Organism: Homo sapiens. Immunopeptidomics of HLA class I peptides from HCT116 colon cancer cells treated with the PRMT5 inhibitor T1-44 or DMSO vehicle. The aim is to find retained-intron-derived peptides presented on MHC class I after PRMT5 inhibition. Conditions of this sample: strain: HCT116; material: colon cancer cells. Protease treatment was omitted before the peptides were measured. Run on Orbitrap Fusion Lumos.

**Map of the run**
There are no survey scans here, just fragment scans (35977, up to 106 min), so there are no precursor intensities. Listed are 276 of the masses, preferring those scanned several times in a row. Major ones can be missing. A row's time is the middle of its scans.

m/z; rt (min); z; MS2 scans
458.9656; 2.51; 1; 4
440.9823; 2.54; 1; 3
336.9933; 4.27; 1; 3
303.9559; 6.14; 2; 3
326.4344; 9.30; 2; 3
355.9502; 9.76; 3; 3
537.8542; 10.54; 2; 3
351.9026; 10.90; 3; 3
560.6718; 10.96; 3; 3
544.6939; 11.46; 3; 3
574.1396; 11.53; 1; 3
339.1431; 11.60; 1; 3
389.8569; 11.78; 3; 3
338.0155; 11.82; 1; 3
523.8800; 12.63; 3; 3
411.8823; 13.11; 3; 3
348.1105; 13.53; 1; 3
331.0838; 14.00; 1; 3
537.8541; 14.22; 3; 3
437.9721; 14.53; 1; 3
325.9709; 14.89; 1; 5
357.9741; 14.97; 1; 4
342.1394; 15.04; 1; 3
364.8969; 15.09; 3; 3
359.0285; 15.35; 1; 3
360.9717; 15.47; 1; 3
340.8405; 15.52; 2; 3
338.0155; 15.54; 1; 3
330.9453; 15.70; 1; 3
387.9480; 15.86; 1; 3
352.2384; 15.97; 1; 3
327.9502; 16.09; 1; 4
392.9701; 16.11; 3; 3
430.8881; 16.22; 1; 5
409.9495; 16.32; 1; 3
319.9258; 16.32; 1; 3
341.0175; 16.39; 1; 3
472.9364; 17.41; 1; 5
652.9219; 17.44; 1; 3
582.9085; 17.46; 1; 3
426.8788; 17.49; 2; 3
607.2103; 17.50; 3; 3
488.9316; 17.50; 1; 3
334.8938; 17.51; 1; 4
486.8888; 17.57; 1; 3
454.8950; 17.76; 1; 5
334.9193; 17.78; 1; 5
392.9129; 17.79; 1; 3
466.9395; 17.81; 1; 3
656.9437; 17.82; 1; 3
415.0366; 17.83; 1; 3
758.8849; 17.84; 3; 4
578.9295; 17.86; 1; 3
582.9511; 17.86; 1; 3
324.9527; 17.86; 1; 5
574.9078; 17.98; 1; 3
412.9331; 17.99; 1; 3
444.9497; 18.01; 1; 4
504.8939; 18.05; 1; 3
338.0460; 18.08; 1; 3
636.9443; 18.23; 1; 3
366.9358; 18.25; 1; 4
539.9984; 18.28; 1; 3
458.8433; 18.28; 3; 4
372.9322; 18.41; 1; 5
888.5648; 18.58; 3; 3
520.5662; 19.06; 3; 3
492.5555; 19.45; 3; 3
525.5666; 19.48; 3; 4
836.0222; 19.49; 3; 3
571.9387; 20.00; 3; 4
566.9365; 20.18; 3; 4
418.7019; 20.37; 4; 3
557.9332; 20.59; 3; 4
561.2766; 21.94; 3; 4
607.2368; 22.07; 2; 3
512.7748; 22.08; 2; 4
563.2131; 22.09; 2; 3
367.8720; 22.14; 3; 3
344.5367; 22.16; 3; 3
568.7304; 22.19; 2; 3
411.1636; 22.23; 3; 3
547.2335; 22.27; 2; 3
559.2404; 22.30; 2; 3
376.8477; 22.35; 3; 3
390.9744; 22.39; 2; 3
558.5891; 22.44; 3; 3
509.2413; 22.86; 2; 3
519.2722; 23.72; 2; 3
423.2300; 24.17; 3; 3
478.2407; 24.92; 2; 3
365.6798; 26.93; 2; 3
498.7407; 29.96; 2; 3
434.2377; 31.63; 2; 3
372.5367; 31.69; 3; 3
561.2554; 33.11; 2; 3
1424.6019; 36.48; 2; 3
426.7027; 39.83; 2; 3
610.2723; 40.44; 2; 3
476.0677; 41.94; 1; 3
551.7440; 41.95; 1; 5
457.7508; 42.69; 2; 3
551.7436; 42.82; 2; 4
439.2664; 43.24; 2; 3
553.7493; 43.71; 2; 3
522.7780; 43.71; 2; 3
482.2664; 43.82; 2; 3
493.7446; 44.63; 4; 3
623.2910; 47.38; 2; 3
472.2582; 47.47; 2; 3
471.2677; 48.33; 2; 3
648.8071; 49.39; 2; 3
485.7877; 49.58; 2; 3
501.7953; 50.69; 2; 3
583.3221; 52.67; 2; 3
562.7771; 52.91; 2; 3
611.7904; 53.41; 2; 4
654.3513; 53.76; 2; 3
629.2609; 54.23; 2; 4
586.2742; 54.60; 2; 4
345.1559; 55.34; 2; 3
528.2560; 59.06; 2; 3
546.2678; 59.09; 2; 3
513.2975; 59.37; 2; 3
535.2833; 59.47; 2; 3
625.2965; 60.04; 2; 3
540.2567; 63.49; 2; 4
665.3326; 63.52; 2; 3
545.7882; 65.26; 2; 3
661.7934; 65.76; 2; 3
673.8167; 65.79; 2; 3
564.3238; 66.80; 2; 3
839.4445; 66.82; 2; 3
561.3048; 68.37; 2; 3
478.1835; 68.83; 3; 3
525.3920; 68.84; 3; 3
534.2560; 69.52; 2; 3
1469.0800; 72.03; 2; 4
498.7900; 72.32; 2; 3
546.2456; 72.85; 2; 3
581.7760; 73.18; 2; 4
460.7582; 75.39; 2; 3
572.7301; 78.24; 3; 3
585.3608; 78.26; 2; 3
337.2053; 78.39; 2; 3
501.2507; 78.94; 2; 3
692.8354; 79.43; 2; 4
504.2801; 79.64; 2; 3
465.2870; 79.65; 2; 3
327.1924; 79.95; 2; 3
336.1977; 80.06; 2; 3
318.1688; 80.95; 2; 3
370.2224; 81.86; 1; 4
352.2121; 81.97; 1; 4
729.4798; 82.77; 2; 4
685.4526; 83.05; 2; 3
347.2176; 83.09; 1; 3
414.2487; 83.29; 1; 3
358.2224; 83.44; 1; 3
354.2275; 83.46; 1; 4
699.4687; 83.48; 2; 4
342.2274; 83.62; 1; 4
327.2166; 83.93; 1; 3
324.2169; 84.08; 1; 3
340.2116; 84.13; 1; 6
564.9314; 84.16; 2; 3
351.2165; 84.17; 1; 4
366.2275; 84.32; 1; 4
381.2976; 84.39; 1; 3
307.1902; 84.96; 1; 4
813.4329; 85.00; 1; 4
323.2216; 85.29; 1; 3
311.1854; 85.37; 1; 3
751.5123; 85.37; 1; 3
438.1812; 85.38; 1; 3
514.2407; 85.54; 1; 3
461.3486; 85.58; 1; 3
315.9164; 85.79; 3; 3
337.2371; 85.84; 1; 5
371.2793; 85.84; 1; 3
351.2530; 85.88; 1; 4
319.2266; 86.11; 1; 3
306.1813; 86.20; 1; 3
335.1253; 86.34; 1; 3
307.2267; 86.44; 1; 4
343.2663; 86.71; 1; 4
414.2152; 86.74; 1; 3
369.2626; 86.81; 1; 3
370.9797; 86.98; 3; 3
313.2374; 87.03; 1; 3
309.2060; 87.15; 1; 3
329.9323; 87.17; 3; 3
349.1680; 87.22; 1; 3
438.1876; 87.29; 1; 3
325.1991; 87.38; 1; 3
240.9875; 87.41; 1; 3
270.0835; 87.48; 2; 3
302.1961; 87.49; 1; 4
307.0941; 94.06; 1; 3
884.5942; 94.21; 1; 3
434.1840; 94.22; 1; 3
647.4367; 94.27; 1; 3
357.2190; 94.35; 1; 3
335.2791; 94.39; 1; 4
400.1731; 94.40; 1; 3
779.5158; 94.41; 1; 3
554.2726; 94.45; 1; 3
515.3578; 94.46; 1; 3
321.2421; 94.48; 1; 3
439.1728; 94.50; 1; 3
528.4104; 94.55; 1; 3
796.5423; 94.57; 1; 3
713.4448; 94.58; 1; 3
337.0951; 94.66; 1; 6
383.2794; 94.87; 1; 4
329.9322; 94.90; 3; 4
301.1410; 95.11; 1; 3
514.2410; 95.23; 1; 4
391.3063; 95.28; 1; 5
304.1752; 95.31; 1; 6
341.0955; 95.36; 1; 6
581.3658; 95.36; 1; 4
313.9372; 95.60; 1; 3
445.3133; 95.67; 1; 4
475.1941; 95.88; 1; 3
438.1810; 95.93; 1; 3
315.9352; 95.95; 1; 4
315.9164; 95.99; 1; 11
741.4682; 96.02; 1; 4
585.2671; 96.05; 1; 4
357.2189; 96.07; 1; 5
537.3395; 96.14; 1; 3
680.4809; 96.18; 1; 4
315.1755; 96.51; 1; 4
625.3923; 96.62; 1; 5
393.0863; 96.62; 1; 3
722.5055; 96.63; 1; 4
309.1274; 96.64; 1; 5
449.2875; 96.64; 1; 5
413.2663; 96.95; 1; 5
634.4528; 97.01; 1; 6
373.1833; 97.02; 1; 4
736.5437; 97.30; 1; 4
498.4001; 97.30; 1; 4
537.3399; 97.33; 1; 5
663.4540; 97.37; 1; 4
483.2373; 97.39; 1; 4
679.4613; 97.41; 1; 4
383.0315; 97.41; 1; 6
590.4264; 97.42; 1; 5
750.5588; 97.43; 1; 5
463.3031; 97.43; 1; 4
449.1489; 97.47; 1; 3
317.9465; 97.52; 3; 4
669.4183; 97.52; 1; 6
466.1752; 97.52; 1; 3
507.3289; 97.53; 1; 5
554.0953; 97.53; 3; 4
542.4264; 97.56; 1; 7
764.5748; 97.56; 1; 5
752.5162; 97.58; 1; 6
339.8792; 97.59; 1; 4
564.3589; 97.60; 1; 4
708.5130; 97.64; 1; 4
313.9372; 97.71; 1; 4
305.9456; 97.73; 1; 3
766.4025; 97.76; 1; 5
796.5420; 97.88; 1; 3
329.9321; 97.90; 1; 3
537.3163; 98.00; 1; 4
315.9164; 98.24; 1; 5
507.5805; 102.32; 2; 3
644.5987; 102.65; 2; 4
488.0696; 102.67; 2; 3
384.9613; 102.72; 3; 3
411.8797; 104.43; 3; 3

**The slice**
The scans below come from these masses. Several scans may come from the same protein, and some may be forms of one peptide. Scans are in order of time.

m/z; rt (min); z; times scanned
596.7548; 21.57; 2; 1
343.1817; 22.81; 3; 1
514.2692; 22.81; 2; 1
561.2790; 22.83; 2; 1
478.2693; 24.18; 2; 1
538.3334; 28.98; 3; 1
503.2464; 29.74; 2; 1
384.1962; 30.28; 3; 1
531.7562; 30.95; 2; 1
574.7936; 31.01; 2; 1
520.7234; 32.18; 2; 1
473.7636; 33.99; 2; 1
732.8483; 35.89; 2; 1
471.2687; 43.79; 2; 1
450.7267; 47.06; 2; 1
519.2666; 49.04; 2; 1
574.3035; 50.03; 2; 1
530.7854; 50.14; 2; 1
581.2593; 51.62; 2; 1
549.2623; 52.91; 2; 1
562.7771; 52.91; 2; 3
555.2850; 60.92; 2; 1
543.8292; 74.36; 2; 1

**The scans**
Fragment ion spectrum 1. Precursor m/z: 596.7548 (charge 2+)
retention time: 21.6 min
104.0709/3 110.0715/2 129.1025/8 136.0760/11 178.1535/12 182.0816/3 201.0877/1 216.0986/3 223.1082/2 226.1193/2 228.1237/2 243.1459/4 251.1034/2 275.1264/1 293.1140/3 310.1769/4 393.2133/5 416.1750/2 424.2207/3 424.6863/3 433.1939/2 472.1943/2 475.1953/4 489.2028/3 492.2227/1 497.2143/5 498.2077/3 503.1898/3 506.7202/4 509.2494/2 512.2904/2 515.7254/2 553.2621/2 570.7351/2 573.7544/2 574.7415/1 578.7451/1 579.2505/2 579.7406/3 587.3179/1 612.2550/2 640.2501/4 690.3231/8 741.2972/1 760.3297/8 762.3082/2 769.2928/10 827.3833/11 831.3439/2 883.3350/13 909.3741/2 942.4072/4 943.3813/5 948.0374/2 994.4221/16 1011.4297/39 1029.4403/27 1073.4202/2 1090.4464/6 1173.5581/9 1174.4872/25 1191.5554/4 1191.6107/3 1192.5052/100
Assignments: y1 +Y (182.0816) | y2 +K (310.1769) | y3 +N (424.2207) | y4 +E (553.2621) | y5 +H (690.3231) | y6 +H (827.3833) | y7 +D (942.4072) | y8 +S (1029.4403) | b2 +YS (251.1034) | b4 +DH (503.1898) | b5 +H (640.2501) | b6 +E (769.2928) | b7 +N (883.3350) | b8 +K (1011.4297) | b8-H2O++ (497.2143) | a2 (223.1082) | a4 (475.1953) | a5 (612.2550) | a6 (741.2972) | prec (1192.5052) | int(HENK) (509.2494) | imm. H (110.0715) | imm. Y (136.0760)
Leading candidate: YSDHHENKY
Match confidence: 99%
Not ruled out: -
From: Mitogen-activated protein kinase 6 (MAPK6, Q16659)

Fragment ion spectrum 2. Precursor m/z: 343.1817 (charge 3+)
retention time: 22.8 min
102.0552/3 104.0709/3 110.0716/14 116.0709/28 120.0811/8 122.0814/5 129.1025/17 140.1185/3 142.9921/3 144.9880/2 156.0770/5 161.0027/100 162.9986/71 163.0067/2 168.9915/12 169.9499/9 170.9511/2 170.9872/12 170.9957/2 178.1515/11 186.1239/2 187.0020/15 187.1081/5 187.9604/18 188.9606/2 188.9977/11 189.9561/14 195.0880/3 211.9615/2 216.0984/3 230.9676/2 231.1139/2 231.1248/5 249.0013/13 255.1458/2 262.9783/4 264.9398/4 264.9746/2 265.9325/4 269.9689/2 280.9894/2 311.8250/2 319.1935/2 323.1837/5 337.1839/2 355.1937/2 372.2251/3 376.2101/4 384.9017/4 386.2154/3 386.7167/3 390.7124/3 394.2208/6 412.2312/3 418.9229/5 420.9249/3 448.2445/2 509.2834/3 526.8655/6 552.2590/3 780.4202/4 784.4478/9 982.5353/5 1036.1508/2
Assignments: y1 +P (116.0709) | y2 +A (187.1081) | y4 +GK (372.2251) | y5 +H (509.2834) | y5++ (255.1458) | y6++ +K (319.1935) | y7 +F (784.4478) | y8-H2O++ (448.2445) | a2 (216.0984) | imm. E (102.0552) | imm. H (110.0716) | imm. F (120.0811)
Leading candidate: NEFKHGKAP
Match confidence: 99%
Not ruled out: -
From: Probable ATP-dependent RNA helicase DDX5 (DDX5, P17844)

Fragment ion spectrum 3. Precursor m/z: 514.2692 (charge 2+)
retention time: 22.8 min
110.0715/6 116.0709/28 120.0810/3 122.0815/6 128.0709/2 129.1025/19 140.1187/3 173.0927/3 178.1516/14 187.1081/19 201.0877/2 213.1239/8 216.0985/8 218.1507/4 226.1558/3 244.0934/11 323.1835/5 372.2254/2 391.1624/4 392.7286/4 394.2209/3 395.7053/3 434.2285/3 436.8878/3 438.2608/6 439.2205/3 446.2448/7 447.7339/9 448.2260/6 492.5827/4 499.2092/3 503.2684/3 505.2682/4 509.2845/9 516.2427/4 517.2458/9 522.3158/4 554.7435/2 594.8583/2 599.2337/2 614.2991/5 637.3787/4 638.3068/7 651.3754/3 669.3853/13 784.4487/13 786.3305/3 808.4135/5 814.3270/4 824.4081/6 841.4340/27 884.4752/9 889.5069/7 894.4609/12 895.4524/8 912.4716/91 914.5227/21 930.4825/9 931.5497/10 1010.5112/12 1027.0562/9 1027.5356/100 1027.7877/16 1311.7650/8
The same neutral mass as scan 2, in a different charge state and at about the same time. Recurring here: scan 2's y1, y2, y4, y5 and y7.
Assignments: y1 +P (116.0709) | y2 +A (187.1081) | y4 +GK (372.2254) | y5 +H (509.2845) | y6 +K (637.3787) | y7 +F (784.4487) | y7++ (392.7286) | b2 +NE (244.0934) | b3 +F (391.1624) | b7 (841.4340) | b8 +A (912.4716) | b5-H2O (638.3068) | b7-NH3 (824.4081) | b8-H2O (894.4609) | b8-NH3 (895.4524) | b8-H2O++ (447.7339) | b8-NH3++ (448.2260) | a2 (216.0985) | a8 (884.4752) | prec-H2O++ (505.2682) | prec (1027.5356) | int(KHG) (323.1835) | int(HGKA) (394.2209) | imm. H (110.0715) | imm. F (120.0810)
Leading candidate: NEFKHGKAP
Match confidence: 99%
Not ruled out: -
From: Probable ATP-dependent RNA helicase DDX5 (DDX5, P17844)

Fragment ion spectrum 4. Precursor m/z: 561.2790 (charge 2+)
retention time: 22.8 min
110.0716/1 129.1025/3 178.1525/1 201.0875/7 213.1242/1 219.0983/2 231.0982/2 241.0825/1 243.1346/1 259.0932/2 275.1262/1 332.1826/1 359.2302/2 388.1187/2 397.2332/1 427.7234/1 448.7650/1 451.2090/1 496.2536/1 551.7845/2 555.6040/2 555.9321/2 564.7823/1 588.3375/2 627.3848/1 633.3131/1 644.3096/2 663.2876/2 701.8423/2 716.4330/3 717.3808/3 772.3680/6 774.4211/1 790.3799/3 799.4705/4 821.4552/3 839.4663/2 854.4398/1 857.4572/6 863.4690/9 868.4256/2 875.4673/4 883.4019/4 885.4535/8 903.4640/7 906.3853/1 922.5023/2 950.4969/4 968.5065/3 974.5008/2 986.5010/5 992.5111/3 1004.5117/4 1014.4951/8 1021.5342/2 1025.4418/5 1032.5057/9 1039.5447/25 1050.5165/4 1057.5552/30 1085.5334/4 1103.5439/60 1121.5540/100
Assignments: y2 +EA (219.0983) | y3 +I (332.1826) | y5 +KQ (588.3375) | y6 +K (716.4330) | y7 +M[Oxidation] (863.4690) | y8 +E (992.5111) | b2 +EE (259.0932) | b6 (790.3799) | b7 +I (903.4640) | b8 +E (1032.5057) | y2-H2O (201.0875) | y7-CH4SO (799.4705) | y8-H2O (974.5008) | b2-H2O (241.0825) | b3-H2O (388.1187) | b5-H2O (644.3096) | b6-H2O (772.3680) | b7-CH4SO (839.4663) | b7-H2O (885.4535) | b8-CH4SO (968.5065) | b8-H2O (1014.4951) | a2 (231.0982) | a7 (875.4673) | a8 (1004.5117) | prec (1121.5540)
Leading candidate: EEM[Oxidation]KKQIEA
Match confidence: 99%
Not ruled out: -
From: Copper-transporting ATPase 1 (ATP7A, Q04656)

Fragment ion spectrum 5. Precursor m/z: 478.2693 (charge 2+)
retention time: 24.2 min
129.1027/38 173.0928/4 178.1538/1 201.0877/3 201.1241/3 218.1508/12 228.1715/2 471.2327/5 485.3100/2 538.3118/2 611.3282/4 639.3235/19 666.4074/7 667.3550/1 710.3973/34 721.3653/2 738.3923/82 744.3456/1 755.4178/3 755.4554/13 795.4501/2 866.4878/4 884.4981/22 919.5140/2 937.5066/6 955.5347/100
Assignments: y2 +KA (218.1508) | y5 +PAV (485.3100) | y7 +NR (755.4554) | y8 +E (884.4981) | b2 +AE (201.0877) | b4 +NR (471.2327) | b6 +PA (639.3235) | b7 +V (738.3923) | b8 +K (866.4878) | y2-NH3 (201.1241) | b7-NH3 (721.3653) | a2 (173.0928) | a6 (611.3282) | a7 (710.3973) | prec (955.5347) | int(VK) (228.1715)
Leading candidate: AENRPAVKA
Match confidence: 99%
Not ruled out: -
From: V-type proton ATPase 116 kDa subunit a 3 (TCIRG1, Q13488)

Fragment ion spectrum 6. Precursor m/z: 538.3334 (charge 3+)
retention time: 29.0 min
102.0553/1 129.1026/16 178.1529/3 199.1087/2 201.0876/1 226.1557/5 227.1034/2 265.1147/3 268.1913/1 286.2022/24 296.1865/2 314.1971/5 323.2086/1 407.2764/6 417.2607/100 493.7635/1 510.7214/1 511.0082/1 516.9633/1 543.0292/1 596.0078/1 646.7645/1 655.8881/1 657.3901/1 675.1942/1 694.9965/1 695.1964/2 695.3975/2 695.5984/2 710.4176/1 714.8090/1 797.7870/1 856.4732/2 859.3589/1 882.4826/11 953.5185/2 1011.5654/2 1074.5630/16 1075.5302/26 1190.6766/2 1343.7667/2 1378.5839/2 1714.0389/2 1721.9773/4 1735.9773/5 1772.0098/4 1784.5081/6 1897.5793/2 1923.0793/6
Assignments: no ion series assigned
Leading candidate: no reliable match

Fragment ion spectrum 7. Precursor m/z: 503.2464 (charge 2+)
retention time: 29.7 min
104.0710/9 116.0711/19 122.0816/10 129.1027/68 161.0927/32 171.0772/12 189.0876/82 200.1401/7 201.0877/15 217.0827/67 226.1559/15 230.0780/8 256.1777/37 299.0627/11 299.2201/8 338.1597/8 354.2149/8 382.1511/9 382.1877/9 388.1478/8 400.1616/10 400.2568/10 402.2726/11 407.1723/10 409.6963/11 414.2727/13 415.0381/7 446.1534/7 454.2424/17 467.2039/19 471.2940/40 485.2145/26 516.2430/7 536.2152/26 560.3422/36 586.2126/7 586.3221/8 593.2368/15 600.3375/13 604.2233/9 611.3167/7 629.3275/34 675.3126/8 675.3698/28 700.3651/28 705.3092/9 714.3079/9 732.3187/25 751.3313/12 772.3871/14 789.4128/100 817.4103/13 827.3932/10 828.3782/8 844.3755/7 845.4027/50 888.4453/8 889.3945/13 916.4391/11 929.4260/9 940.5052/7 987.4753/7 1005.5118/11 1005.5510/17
Assignments: y2 +AA (161.0927) | y4 +KI (402.2726) | y6 +GT (560.3422) | y7 +D (675.3698) | y8 +N (789.4128) | b2 +SE (217.0827) | b4 +ND (446.1534) | b6 +GT (604.2233) | b7 +K (732.3187) | b8 +I (845.4027) | b9 +A (916.4391) | y8-NH3 (772.3871) | b6-H2O (586.2126) | b7-H2O (714.3079) | b8-H2O (827.3932) | b8-NH3 (828.3782) | a2 (189.0876) | a8 (817.4103) | a9 (888.4453) | int(ND) (230.0780) | int(NDGT) (388.1478) | int(GTKI) (400.2568) | int(TKIA) (414.2727)
Leading candidate: SENDGTKIAA
Match confidence: 99%
Not ruled out: -
From: Armadillo repeat-containing protein 3 (ARMC3, Q5W041)

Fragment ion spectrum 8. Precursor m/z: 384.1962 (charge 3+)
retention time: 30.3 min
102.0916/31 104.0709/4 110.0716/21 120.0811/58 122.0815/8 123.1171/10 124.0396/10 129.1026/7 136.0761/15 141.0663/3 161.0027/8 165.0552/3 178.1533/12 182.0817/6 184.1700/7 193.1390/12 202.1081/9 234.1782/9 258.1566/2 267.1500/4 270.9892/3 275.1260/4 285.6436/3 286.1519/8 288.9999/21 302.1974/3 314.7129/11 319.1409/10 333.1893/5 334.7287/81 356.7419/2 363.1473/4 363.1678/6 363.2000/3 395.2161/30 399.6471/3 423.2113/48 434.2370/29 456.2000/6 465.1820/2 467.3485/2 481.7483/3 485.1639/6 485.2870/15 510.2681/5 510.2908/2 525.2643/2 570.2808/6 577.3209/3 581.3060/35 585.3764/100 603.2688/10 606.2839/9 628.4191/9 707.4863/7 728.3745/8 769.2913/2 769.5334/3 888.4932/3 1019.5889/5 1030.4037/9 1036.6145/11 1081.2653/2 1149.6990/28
Assignments: y3 +SRA (333.1893) | y4 +T (434.2370) | y5 +F (581.3060) | y6 +F (728.3745) | b2 +RE (286.1519) | b3 +H (423.2113) | b4 +F (570.2808) | b4++ (285.6436) | a2 (258.1566) | a3 (395.2161) | imm. H (110.0716) | imm. F (120.0811)
Leading candidate: REHFFTSRA
Match confidence: 99%
Not ruled out: -
From: Signal-induced proliferation-associated 1-like protein 1 (SIPA1L1, O43166)

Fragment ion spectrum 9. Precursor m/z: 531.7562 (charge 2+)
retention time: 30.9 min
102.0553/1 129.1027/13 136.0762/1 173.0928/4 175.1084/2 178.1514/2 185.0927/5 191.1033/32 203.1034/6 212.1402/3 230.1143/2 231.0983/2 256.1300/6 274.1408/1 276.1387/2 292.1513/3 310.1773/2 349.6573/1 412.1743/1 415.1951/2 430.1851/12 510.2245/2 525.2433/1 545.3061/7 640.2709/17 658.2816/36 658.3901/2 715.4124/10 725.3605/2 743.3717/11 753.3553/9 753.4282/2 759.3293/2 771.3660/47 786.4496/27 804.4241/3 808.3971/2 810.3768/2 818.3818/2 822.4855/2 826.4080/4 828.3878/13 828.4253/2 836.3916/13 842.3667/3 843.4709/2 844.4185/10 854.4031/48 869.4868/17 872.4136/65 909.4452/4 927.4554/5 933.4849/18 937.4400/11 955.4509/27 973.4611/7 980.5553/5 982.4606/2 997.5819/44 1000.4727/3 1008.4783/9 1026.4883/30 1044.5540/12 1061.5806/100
Assignments: y2 +TA (191.1033) | y3 +T (292.1513) | y7 (804.4241) | b3 +EER (415.1951) | b5 +QD (658.2816) | b6 +L (771.3660) | b7 +T (872.4136) | b8 +T (973.4611) | y2-H2O (173.0928) | y3-H2O (274.1408) | b4-H2O (525.2433) | b5-H2O (640.2709) | b6-H2O (753.3553) | b7-H2O (854.4031) | b8-H2O (955.4509) | a1 (102.0553) | a2 (231.0983) | a6 (743.3717) | a7 (844.4185) | int(TT-CO) (175.1084) | int(TT-H2O) (185.0927) | int(TT) (203.1034)
Leading candidate: EERQDLTTA
Match confidence: 99%
Not ruled out: -
From: Rho guanine nucleotide exchange factor 2 (ARHGEF2, Q92974)

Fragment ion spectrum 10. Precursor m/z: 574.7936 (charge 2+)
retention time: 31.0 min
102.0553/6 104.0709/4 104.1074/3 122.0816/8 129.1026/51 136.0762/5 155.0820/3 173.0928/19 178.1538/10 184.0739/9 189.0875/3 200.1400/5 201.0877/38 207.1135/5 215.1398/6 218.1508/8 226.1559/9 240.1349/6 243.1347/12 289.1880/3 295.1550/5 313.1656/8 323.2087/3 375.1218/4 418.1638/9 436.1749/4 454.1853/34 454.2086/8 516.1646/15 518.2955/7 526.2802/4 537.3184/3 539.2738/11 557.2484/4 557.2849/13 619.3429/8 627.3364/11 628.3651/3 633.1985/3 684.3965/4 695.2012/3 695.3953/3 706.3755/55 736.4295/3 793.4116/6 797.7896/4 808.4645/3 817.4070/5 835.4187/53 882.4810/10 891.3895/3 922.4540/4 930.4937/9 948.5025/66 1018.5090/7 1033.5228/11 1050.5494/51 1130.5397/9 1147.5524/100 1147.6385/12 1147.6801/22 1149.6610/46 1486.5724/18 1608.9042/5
Assignments: y2 +KA (218.1508) | y3 +A (289.1880) | y5 +TQ (518.2955) | y6 +T (619.3429) | y7 +S (706.3755) | y8 +E (835.4187) | y9 +L (948.5025) | y10++ +E (539.2738) | b2 +AE (201.0877) | y2-H2O (200.1400) | y8-H2O (817.4070) | y9-H2O (930.4937) | a2 (173.0928) | imm. E (102.0553)
Leading candidate: AELESTTQAKA
Match confidence: 99%
Not ruled out: -
From: Spectrin beta chain, non-erythrocytic 4 (SPTBN4, Q9H254)

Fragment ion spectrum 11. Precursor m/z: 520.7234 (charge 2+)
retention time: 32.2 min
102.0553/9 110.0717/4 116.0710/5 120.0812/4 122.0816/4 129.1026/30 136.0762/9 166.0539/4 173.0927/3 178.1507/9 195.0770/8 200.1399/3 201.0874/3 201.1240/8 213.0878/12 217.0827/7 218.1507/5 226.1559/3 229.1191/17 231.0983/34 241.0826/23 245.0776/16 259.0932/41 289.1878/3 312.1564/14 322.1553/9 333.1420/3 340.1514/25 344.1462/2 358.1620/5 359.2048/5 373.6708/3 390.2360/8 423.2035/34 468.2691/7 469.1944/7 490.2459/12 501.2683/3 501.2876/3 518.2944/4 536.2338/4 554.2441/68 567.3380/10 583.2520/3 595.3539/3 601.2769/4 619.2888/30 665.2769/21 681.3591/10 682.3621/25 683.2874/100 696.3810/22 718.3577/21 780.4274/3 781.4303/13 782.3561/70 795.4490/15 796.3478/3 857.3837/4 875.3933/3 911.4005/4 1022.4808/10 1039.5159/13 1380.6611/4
Assignments: y1 +M[Oxidation] (166.0539) | y2 +R (322.1553) | y3 +T (423.2035) | y4 +M (554.2441) | y5 +E (683.2874) | y6 +V (782.3561) | y7 +E (911.4005) | b2 +EE (259.0932) | b3 +V (358.1620) | b7 (875.3933) | y3-CH4SO (359.2048) | y4-CH4SO (490.2459) | y4-H2O (536.2338) | y5-CH4SO (619.2888) | y5-H2O (665.2769) | y5-H2O++ (333.1420) | y6-CH4SO (718.3577) | b2-H2O (241.0826) | b3-H2O (340.1514) | b4-H2O (469.1944) | b7-H2O (857.3837) | a1 (102.0553) | a2 (231.0983) | int(EV-CO) (201.1240) | int(EV) (229.1191)
Leading candidate: EEVEMTRM[Oxidation]
Match confidence: 99%
Not ruled out: -
From: Mitochondrial-processing peptidase subunit alpha (PMPCA, Q10713)

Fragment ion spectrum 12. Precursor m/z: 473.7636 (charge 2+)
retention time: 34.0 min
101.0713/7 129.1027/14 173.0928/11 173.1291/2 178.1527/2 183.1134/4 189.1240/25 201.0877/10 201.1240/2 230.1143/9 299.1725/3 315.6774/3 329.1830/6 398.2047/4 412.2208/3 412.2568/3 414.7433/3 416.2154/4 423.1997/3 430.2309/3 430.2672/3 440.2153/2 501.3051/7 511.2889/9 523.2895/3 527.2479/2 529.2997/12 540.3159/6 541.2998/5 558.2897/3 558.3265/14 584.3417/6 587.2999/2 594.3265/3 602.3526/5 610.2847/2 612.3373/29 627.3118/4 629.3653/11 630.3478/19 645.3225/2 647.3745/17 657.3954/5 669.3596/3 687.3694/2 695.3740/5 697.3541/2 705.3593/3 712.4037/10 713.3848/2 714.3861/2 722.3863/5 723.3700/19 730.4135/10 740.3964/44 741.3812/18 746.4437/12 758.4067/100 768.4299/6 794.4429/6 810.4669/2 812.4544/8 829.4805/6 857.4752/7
Assignments: y2 +VA (189.1240) | y7 (746.4437) | b2 +AE (201.0877) | b3 +K (329.1830) | b4 +S (416.2154) | b5 +I (529.2997) | b6 +T (630.3478) | b6++ (315.6774) | b7 +Q (758.4067) | b8 +V (857.4752) | y3-H2O (299.1725) | b4-H2O (398.2047) | b5-H2O (511.2889) | b6-H2O (612.3373) | b7-H2O (740.3964) | b7-NH3 (741.3812) | a2 (173.0928) | a5 (501.3051) | a6 (602.3526) | a7 (730.4135) | a8 (829.4805) | int(SI-CO) (173.1291) | int(SI-H2O) (183.1134) | int(SI) (201.1240) | int(TQ) (230.1143) | int(SITQ) (430.2309) | int(KSIT) (430.2672) | imm. Q (101.0713)
Leading candidate: AEKSITQVA
Match confidence: 99%
Not ruled out: -
From: E3 SUMO-protein ligase ZNF451 (ZNF451, Q9Y4E5)

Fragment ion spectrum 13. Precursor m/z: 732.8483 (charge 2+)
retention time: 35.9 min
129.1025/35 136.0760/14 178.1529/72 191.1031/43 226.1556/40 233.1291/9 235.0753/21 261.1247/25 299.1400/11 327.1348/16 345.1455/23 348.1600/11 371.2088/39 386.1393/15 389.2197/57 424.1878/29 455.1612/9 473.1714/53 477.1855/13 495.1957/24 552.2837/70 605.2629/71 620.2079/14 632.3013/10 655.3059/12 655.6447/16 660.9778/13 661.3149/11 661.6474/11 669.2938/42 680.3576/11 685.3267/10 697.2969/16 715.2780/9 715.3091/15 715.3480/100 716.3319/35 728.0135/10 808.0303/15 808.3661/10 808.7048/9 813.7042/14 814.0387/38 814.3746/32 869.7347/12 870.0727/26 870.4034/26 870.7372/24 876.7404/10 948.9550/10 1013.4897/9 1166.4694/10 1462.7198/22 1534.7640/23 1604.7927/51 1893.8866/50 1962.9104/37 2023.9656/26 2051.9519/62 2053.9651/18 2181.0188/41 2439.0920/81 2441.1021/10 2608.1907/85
Assignments: no ion series assigned
Leading candidate: unidentified

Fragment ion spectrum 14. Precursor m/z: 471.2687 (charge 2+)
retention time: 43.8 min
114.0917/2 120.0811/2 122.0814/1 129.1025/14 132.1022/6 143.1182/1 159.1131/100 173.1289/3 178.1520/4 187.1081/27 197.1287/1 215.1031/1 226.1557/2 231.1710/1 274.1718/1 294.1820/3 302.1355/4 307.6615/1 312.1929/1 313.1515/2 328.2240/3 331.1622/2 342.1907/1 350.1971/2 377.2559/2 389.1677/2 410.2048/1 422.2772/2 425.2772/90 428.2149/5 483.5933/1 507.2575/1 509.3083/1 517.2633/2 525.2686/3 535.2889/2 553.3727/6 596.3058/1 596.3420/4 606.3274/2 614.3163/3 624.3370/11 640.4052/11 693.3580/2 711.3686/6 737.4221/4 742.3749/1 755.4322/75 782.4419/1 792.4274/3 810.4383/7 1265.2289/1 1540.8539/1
Assignments: y1 +I (132.1022) | y2 +V (231.1710) | y3 +P (328.2240) | y4 +P (425.2772) | y5 +K (553.3727) | y6 +S (640.4052) | y7 +D (755.4322) | b2 +SV (187.1081) | b3 +D (302.1355) | b4 +S (389.1677) | b5 +K (517.2633) | b6 +P (614.3163) | b6++ (307.6615) | b7 +P (711.3686) | b8 +V (810.4383) | y1-H2O (114.0917) | y6-NH3++ (312.1929) | y7-H2O (737.4221) | b6-H2O (596.3058) | b7-H2O (693.3580) | b8-H2O (792.4274) | a2 (159.1131) | a8 (782.4419) | int(PV) (197.1287) | int(VD) (215.1031) | int(KP) (226.1557) | int(PPV) (294.1820) | int(DSK-H2O) (313.1515) | int(DSK) (331.1622) | int(KPPV) (422.2772) | int(DSKP) (428.2149)
Leading candidate: SVDSKPPVI
Match confidence: 99%
Not ruled out: -
From: Rho guanine nucleotide exchange factor 18 (ARHGEF18, Q6ZSZ5)

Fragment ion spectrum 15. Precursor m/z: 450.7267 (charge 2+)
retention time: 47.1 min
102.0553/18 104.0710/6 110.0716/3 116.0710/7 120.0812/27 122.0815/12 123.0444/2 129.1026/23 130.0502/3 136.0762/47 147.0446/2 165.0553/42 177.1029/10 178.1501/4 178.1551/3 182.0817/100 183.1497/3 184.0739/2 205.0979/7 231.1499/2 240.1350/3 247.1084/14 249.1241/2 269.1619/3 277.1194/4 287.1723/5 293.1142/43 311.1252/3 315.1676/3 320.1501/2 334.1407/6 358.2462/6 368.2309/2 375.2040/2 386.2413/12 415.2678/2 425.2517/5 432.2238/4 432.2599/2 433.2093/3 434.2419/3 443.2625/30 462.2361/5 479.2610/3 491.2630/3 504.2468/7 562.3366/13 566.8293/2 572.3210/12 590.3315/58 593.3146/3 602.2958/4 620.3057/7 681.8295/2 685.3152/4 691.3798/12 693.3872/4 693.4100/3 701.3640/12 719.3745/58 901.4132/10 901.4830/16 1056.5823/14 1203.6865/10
Assignments: y1 +Y (182.0817) | y2 +E (311.1252) | y6 (685.3152) | b3 +KSA (287.1723) | b4 +V (386.2413) | b5 +G (443.2625) | b6 +F (590.3315) | b7 +E (719.3745) | y2-H2O (293.1142) | b3-H2O (269.1619) | b4-H2O (368.2309) | b5-H2O (425.2517) | b6-H2O (572.3210) | b7-H2O (701.3640) | a4 (358.2462) | a5 (415.2678) | a6 (562.3366) | a7 (691.3798) | int(GF-CO) (177.1029) | int(GF) (205.0979) | int(FE-CO) (249.1241) | int(FE) (277.1194) | int(SAVG) (315.1676) | int(GFE) (334.1407) | int(AVGF) (375.2040) | int(VGFE) (433.2093) | imm. E (102.0553) | imm. F (120.0812) | imm. Y (136.0762)
Leading candidate: KSAVGFEY
Match confidence: 99%
Not ruled out: -
From: Src substrate cortactin (CTTN, Q14247)

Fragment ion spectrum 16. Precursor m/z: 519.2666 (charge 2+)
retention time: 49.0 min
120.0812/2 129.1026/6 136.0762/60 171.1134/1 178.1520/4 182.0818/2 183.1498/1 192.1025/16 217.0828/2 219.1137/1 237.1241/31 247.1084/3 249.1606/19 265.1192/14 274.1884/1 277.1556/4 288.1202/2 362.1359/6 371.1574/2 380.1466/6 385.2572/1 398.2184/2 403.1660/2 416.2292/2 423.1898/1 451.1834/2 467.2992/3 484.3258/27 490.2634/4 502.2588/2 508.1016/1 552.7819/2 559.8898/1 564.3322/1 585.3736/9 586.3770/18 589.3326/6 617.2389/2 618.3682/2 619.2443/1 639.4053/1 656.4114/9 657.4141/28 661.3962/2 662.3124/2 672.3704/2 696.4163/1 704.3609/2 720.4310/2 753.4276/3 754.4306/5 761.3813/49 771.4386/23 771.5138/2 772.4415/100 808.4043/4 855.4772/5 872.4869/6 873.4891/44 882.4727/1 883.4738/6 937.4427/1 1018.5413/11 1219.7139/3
Assignments: y2 +RV (274.1884) | y4 +SE (490.2634) | y5 +V (589.3326) | y6 +D (704.3609) | y7 +G (761.3813) | b2 +YL (277.1556) | y4-NH3++ (237.1241) | a2 (249.1606) | imm. Y (136.0762)
Leading candidate: YLGDVSERV
Match confidence: 95%
Not ruled out: -
From: Coatomer subunit alpha (COPA, P53621)
Probably co-isolated: YTDATPLRV, charge 2, m/z 518.28; its peaks: b2 (265.1192) | b3 (380.1466) | b4 (451.1834) | y4 (484.3258) | y5 (585.3736) | y6 (656.4114) | y7 (771.4386) | y8 (872.4869)

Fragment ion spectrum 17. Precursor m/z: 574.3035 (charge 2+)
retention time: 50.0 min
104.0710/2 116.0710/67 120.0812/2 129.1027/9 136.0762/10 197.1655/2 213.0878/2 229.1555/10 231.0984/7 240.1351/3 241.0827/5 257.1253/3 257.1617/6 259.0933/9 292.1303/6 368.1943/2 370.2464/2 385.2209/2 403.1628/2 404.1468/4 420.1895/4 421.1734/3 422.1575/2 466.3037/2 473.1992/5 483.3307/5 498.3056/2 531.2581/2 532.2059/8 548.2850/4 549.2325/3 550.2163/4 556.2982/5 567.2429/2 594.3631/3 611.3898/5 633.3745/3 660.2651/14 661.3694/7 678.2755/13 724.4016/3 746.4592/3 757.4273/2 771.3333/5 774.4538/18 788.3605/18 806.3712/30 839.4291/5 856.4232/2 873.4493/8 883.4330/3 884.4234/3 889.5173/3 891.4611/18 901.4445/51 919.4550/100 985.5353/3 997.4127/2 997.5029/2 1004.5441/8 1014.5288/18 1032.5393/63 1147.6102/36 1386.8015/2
Assignments: y1 +P (116.0710) | y2 +I (229.1555) | y7 (889.5173) | b2 +EE (259.0933) | b3 +Y (422.1575) | b4 +Q (550.2163) | b5 +Q (678.2755) | b6 +K (806.3712) | b7 +I (919.4550) | b8 +I (1032.5393) | b2-H2O (241.0827) | b3-H2O (404.1468) | b4-H2O (532.2059) | b5-H2O (660.2651) | b6-H2O (788.3605) | b7-H2O (901.4445) | b8-H2O (1014.5288) | a2 (231.0984) | a7 (891.4611) | a8 (1004.5441) | prec (1147.6102) | int(QQ) (257.1253) | int(QK) (257.1617) | int(YQ) (292.1303) | int(QKI) (370.2464) | int(QQK) (385.2209) | int(EYQ-H2O) (403.1628) | int(YQQ) (420.1895) | int(EYQ) (421.1734) | int(QKII) (483.3307) | int(QQKI) (498.3056) | int(YQQK) (548.2850) | int(EYQQ) (549.2325) | imm. Y (136.0762)
Leading candidate: EEYQQKIIP
Match confidence: 99%
Not ruled out: -
From: N-terminal kinase-like protein (SCYL1, Q96KG9)

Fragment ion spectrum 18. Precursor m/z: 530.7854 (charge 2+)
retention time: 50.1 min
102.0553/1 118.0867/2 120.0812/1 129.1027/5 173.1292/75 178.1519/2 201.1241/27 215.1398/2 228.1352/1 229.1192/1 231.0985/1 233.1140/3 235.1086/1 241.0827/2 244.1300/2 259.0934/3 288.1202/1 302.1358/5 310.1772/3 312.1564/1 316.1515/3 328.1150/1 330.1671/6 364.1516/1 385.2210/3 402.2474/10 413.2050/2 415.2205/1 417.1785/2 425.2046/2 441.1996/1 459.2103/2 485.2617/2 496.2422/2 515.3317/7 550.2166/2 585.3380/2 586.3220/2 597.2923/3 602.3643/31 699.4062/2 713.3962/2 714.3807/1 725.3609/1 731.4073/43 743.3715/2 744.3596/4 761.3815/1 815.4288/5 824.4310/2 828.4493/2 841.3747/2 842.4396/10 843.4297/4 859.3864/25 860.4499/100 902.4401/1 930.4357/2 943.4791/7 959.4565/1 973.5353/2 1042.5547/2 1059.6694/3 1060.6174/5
Assignments: y1 +V (118.0867) | y3 +RQ (402.2474) | y4 +I (515.3317) | y5 +S (602.3643) | y6 +E (731.4073) | y7 +E (860.4499) | y8 +L (973.5353) | b2 +SL (201.1241) | b3 +E (330.1671) | b4 +E (459.2103) | b7 +SIR (815.4288) | b8 +Q (943.4791) | y2-H2O (228.1352) | y2-NH3 (229.1192) | y3-NH3 (385.2210) | y5-NH3 (585.3380) | y6-H2O (713.3962) | y6-NH3 (714.3807) | y7-H2O (842.4396) | y7-NH3 (843.4297) | b3-H2O (312.1564) | b4-H2O (441.1996) | a2 (173.1292) | int(EE-CO) (231.0985) | int(EE-H2O) (241.0827) | int(EE) (259.0934) | imm. E (102.0553)
Leading candidate: SLEESIRQV
Match confidence: 99%
Not ruled out: -
From: Regulator of nonsense transcripts 2 (UPF2, Q9HAU5)

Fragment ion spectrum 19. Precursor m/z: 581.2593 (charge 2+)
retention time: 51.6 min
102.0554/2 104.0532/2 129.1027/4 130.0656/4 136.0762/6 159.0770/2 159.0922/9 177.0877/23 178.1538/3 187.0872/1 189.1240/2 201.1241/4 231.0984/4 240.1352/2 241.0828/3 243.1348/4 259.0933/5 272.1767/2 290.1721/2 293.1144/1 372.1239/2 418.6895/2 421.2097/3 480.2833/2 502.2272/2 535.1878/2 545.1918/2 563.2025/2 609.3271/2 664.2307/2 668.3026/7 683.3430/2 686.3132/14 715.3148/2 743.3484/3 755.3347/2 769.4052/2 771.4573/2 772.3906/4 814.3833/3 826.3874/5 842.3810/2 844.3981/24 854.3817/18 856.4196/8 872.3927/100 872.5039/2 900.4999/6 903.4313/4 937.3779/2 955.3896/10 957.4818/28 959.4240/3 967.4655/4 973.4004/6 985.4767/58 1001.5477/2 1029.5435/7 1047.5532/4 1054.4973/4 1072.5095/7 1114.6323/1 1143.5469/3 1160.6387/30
Assignments: y2 +VA (189.1240) | y4 +KY (480.2833) | y5 +E (609.3271) | y6 +Y (772.3906) | y7 +M (903.4313) | b2 +EE (259.0933) | b7 (973.4004) | b2-H2O (241.0828) | b3-H2O (372.1239) | b4-H2O (535.1878) | b5-H2O (664.2307) | b7-H2O (955.3896) | a1 (102.0554) | a2 (231.0984) | imm. M (104.0532) | imm. Y (136.0762)
Leading candidate: EEMYEKYVA
Match confidence: 90%
Not ruled out: -
From: Progesterone-induced-blocking factor 1 (PIBF1, Q8WXW3)

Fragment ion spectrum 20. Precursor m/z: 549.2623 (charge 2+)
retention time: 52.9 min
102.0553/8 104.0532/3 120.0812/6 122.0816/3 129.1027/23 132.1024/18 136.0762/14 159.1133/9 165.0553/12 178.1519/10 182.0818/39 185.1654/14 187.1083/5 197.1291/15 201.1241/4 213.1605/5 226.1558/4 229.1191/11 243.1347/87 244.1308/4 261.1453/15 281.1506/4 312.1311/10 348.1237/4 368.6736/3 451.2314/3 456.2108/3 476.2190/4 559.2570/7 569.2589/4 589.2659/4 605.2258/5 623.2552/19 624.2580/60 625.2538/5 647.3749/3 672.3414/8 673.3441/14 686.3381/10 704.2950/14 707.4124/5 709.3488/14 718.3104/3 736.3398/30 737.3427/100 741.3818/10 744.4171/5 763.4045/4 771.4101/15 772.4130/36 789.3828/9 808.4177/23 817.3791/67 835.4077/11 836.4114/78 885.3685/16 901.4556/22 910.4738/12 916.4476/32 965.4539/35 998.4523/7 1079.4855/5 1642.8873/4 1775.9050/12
Assignments: y1 +Y (182.0818) | y2 +V (281.1506) | y7 (885.3685) | y8 +L (998.4523) | b2 +VL (213.1605) | b6 (686.3381) | b7 +M (817.3791) | b8 +V (916.4476) | a2 (185.1654) | a7 (789.3828) | imm. M (104.0532) | imm. Y (136.0762)
Leading candidate: VLDKDDMVY
Match confidence: 99%
Not ruled out: -
From: Exportin-4 (XPO4, Q9C0E2)

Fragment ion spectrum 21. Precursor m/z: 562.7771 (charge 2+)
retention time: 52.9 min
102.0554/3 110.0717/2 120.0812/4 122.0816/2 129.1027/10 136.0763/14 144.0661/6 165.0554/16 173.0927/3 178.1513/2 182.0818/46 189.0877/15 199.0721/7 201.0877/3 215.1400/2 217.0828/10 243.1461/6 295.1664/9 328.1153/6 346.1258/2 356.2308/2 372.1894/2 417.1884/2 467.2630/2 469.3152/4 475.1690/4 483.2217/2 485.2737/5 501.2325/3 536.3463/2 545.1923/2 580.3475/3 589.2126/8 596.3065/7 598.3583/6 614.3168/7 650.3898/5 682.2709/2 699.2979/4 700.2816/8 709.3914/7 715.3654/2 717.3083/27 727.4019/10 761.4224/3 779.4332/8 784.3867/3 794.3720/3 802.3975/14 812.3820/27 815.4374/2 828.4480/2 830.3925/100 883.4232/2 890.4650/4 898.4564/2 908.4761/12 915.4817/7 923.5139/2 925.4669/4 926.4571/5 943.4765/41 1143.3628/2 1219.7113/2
Assignments: y1 +Y (182.0818) | y2 +I (295.1664) | y4 +KL (536.3463) | y5 +N (650.3898) | y6 +E (779.4332) | y7 +E (908.4761) | b2 +DT (217.0828) | b3 +E (346.1258) | b4 +E (475.1690) | b5 +N (589.2126) | b6 +K (717.3083) | b7 +L (830.3925) | b8 +I (943.4765) | y6-H2O (761.4224) | y7-H2O (890.4650) | b2-H2O (199.0721) | b3-H2O (328.1153) | b6-H2O (699.2979) | b6-NH3 (700.2816) | b7-H2O (812.3820) | b8-H2O (925.4669) | b8-NH3 (926.4571) | a2 (189.0877) | a7 (802.3975) | a8 (915.4817) | int(NK) (243.1461) | int(NKL) (356.2308) | int(ENK) (372.1894) | int(NKLI) (469.3152) | int(ENKL) (485.2737) | int(EENK) (501.2325) | imm. E (102.0554) | imm. Y (136.0763)
Leading candidate: DTEENKLIY
Match confidence: 99%
Not ruled out: -
From: ADP-ribosylation factor-like protein 2-binding protein (ARL2BP, Q9Y2Y0)

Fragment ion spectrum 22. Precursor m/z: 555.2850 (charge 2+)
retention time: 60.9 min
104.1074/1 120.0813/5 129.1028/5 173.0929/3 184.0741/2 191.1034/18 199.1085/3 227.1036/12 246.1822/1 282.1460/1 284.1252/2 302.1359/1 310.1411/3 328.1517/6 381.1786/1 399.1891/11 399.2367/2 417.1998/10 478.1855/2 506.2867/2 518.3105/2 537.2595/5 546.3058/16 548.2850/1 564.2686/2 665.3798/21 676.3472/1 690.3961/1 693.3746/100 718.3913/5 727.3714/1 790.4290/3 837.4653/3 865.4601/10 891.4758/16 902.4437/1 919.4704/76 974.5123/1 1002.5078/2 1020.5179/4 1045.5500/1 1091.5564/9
Assignments: y2 +TA (191.1034) | y4 +PE (417.1998) | y5 +F (564.2686) | b3 +REI (399.2367) | b4 +F (546.3058) | b5 +F (693.3746) | b6 +P (790.4290) | b7 +E (919.4704) | b8 +T (1020.5179) | y2-H2O (173.0929) | y3-H2O (302.1359) | y4-H2O (399.1891) | b5-NH3 (676.3472) | b7-NH3 (902.4437) | b8-H2O (1002.5078) | a4 (518.3105) | a5 (665.3798) | a7 (891.4758) | int(PE-CO) (199.1085) | int(PE) (227.1036) | int(PET-H2O) (310.1411) | int(PET) (328.1517) | imm. F (120.0813)
Leading candidate: REIFFPETA
Match confidence: 99%
Not ruled out: -
From: Phosphomannomutase 1 (PMM1, Q92871)

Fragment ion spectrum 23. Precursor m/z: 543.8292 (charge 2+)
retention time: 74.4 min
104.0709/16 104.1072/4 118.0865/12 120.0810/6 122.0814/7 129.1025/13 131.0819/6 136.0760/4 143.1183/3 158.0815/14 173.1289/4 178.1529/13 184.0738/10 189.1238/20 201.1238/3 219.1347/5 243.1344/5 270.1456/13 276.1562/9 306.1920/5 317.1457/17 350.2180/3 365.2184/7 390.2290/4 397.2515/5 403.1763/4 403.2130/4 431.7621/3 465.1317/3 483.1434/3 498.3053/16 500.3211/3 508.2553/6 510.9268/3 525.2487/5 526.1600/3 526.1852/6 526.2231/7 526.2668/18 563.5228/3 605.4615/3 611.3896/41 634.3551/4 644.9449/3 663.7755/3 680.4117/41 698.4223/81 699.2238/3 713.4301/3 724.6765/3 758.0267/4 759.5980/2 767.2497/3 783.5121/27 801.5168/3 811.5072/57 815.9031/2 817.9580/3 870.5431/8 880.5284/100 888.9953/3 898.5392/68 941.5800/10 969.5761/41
Assignments: y1 +V (118.0865) | y2 +A (189.1238) | y3 +S (276.1562) | b4 (498.3053) | b5 +I (611.3896) | b6 +S (698.4223) | b7 +I (811.5072) | b8 +S (898.5392) | b9 +A (969.5761) | b6-H2O (680.4117) | b7-H2O++ (397.2515) | b8-H2O (880.5284) | a7 (783.5121) | a8 (870.5431) | a9 (941.5800) | int(IS-CO) (173.1289) | int(IS) (201.1238)
Leading candidate: RLLDISISAV
Match confidence: 99%
Not ruled out: -
From: AT-rich interactive domain-containing protein 1B (ARID1B, Q8NFD5)

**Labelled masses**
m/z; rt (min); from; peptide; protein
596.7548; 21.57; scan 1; YSDHHENKY; MAPK6
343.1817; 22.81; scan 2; NEFKHGKAP; DDX5
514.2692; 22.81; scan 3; NEFKHGKAP; DDX5
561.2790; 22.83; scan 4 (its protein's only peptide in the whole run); EEM[Oxidation]KKQIEA; ATP7A (rests on one peptide)
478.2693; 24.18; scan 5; AENRPAVKA; TCIRG1
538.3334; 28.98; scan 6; unlabelled; -
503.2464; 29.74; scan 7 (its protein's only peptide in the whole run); SENDGTKIAA; ARMC3 (rests on one peptide)
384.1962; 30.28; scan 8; REHFFTSRA; SIPA1L1
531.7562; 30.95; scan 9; EERQDLTTA; ARHGEF2
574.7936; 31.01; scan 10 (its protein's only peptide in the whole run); AELESTTQAKA; SPTBN4 (rests on one peptide)
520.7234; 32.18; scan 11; EEVEMTRM[Oxidation]; PMPCA
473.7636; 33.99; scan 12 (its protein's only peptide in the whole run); AEKSITQVA; ZNF451 (rests on one peptide)
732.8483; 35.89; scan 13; unlabelled; -
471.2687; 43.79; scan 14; SVDSKPPVI; ARHGEF18
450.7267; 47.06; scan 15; KSAVGFEY; CTTN
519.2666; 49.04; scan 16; YLGDVSERV; COPA
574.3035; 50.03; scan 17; EEYQQKIIP; SCYL1
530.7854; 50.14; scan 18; SLEESIRQV; UPF2
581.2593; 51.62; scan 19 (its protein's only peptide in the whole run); EEMYEKYVA; PIBF1 (rests on one peptide)
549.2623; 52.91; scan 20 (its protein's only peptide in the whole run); VLDKDDMVY; XPO4 (rests on one peptide)
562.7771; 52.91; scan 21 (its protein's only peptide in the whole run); DTEENKLIY; ARL2BP (rests on one peptide)
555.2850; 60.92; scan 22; REIFFPETA; PMM1
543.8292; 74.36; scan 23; RLLDISISAV; ARID1B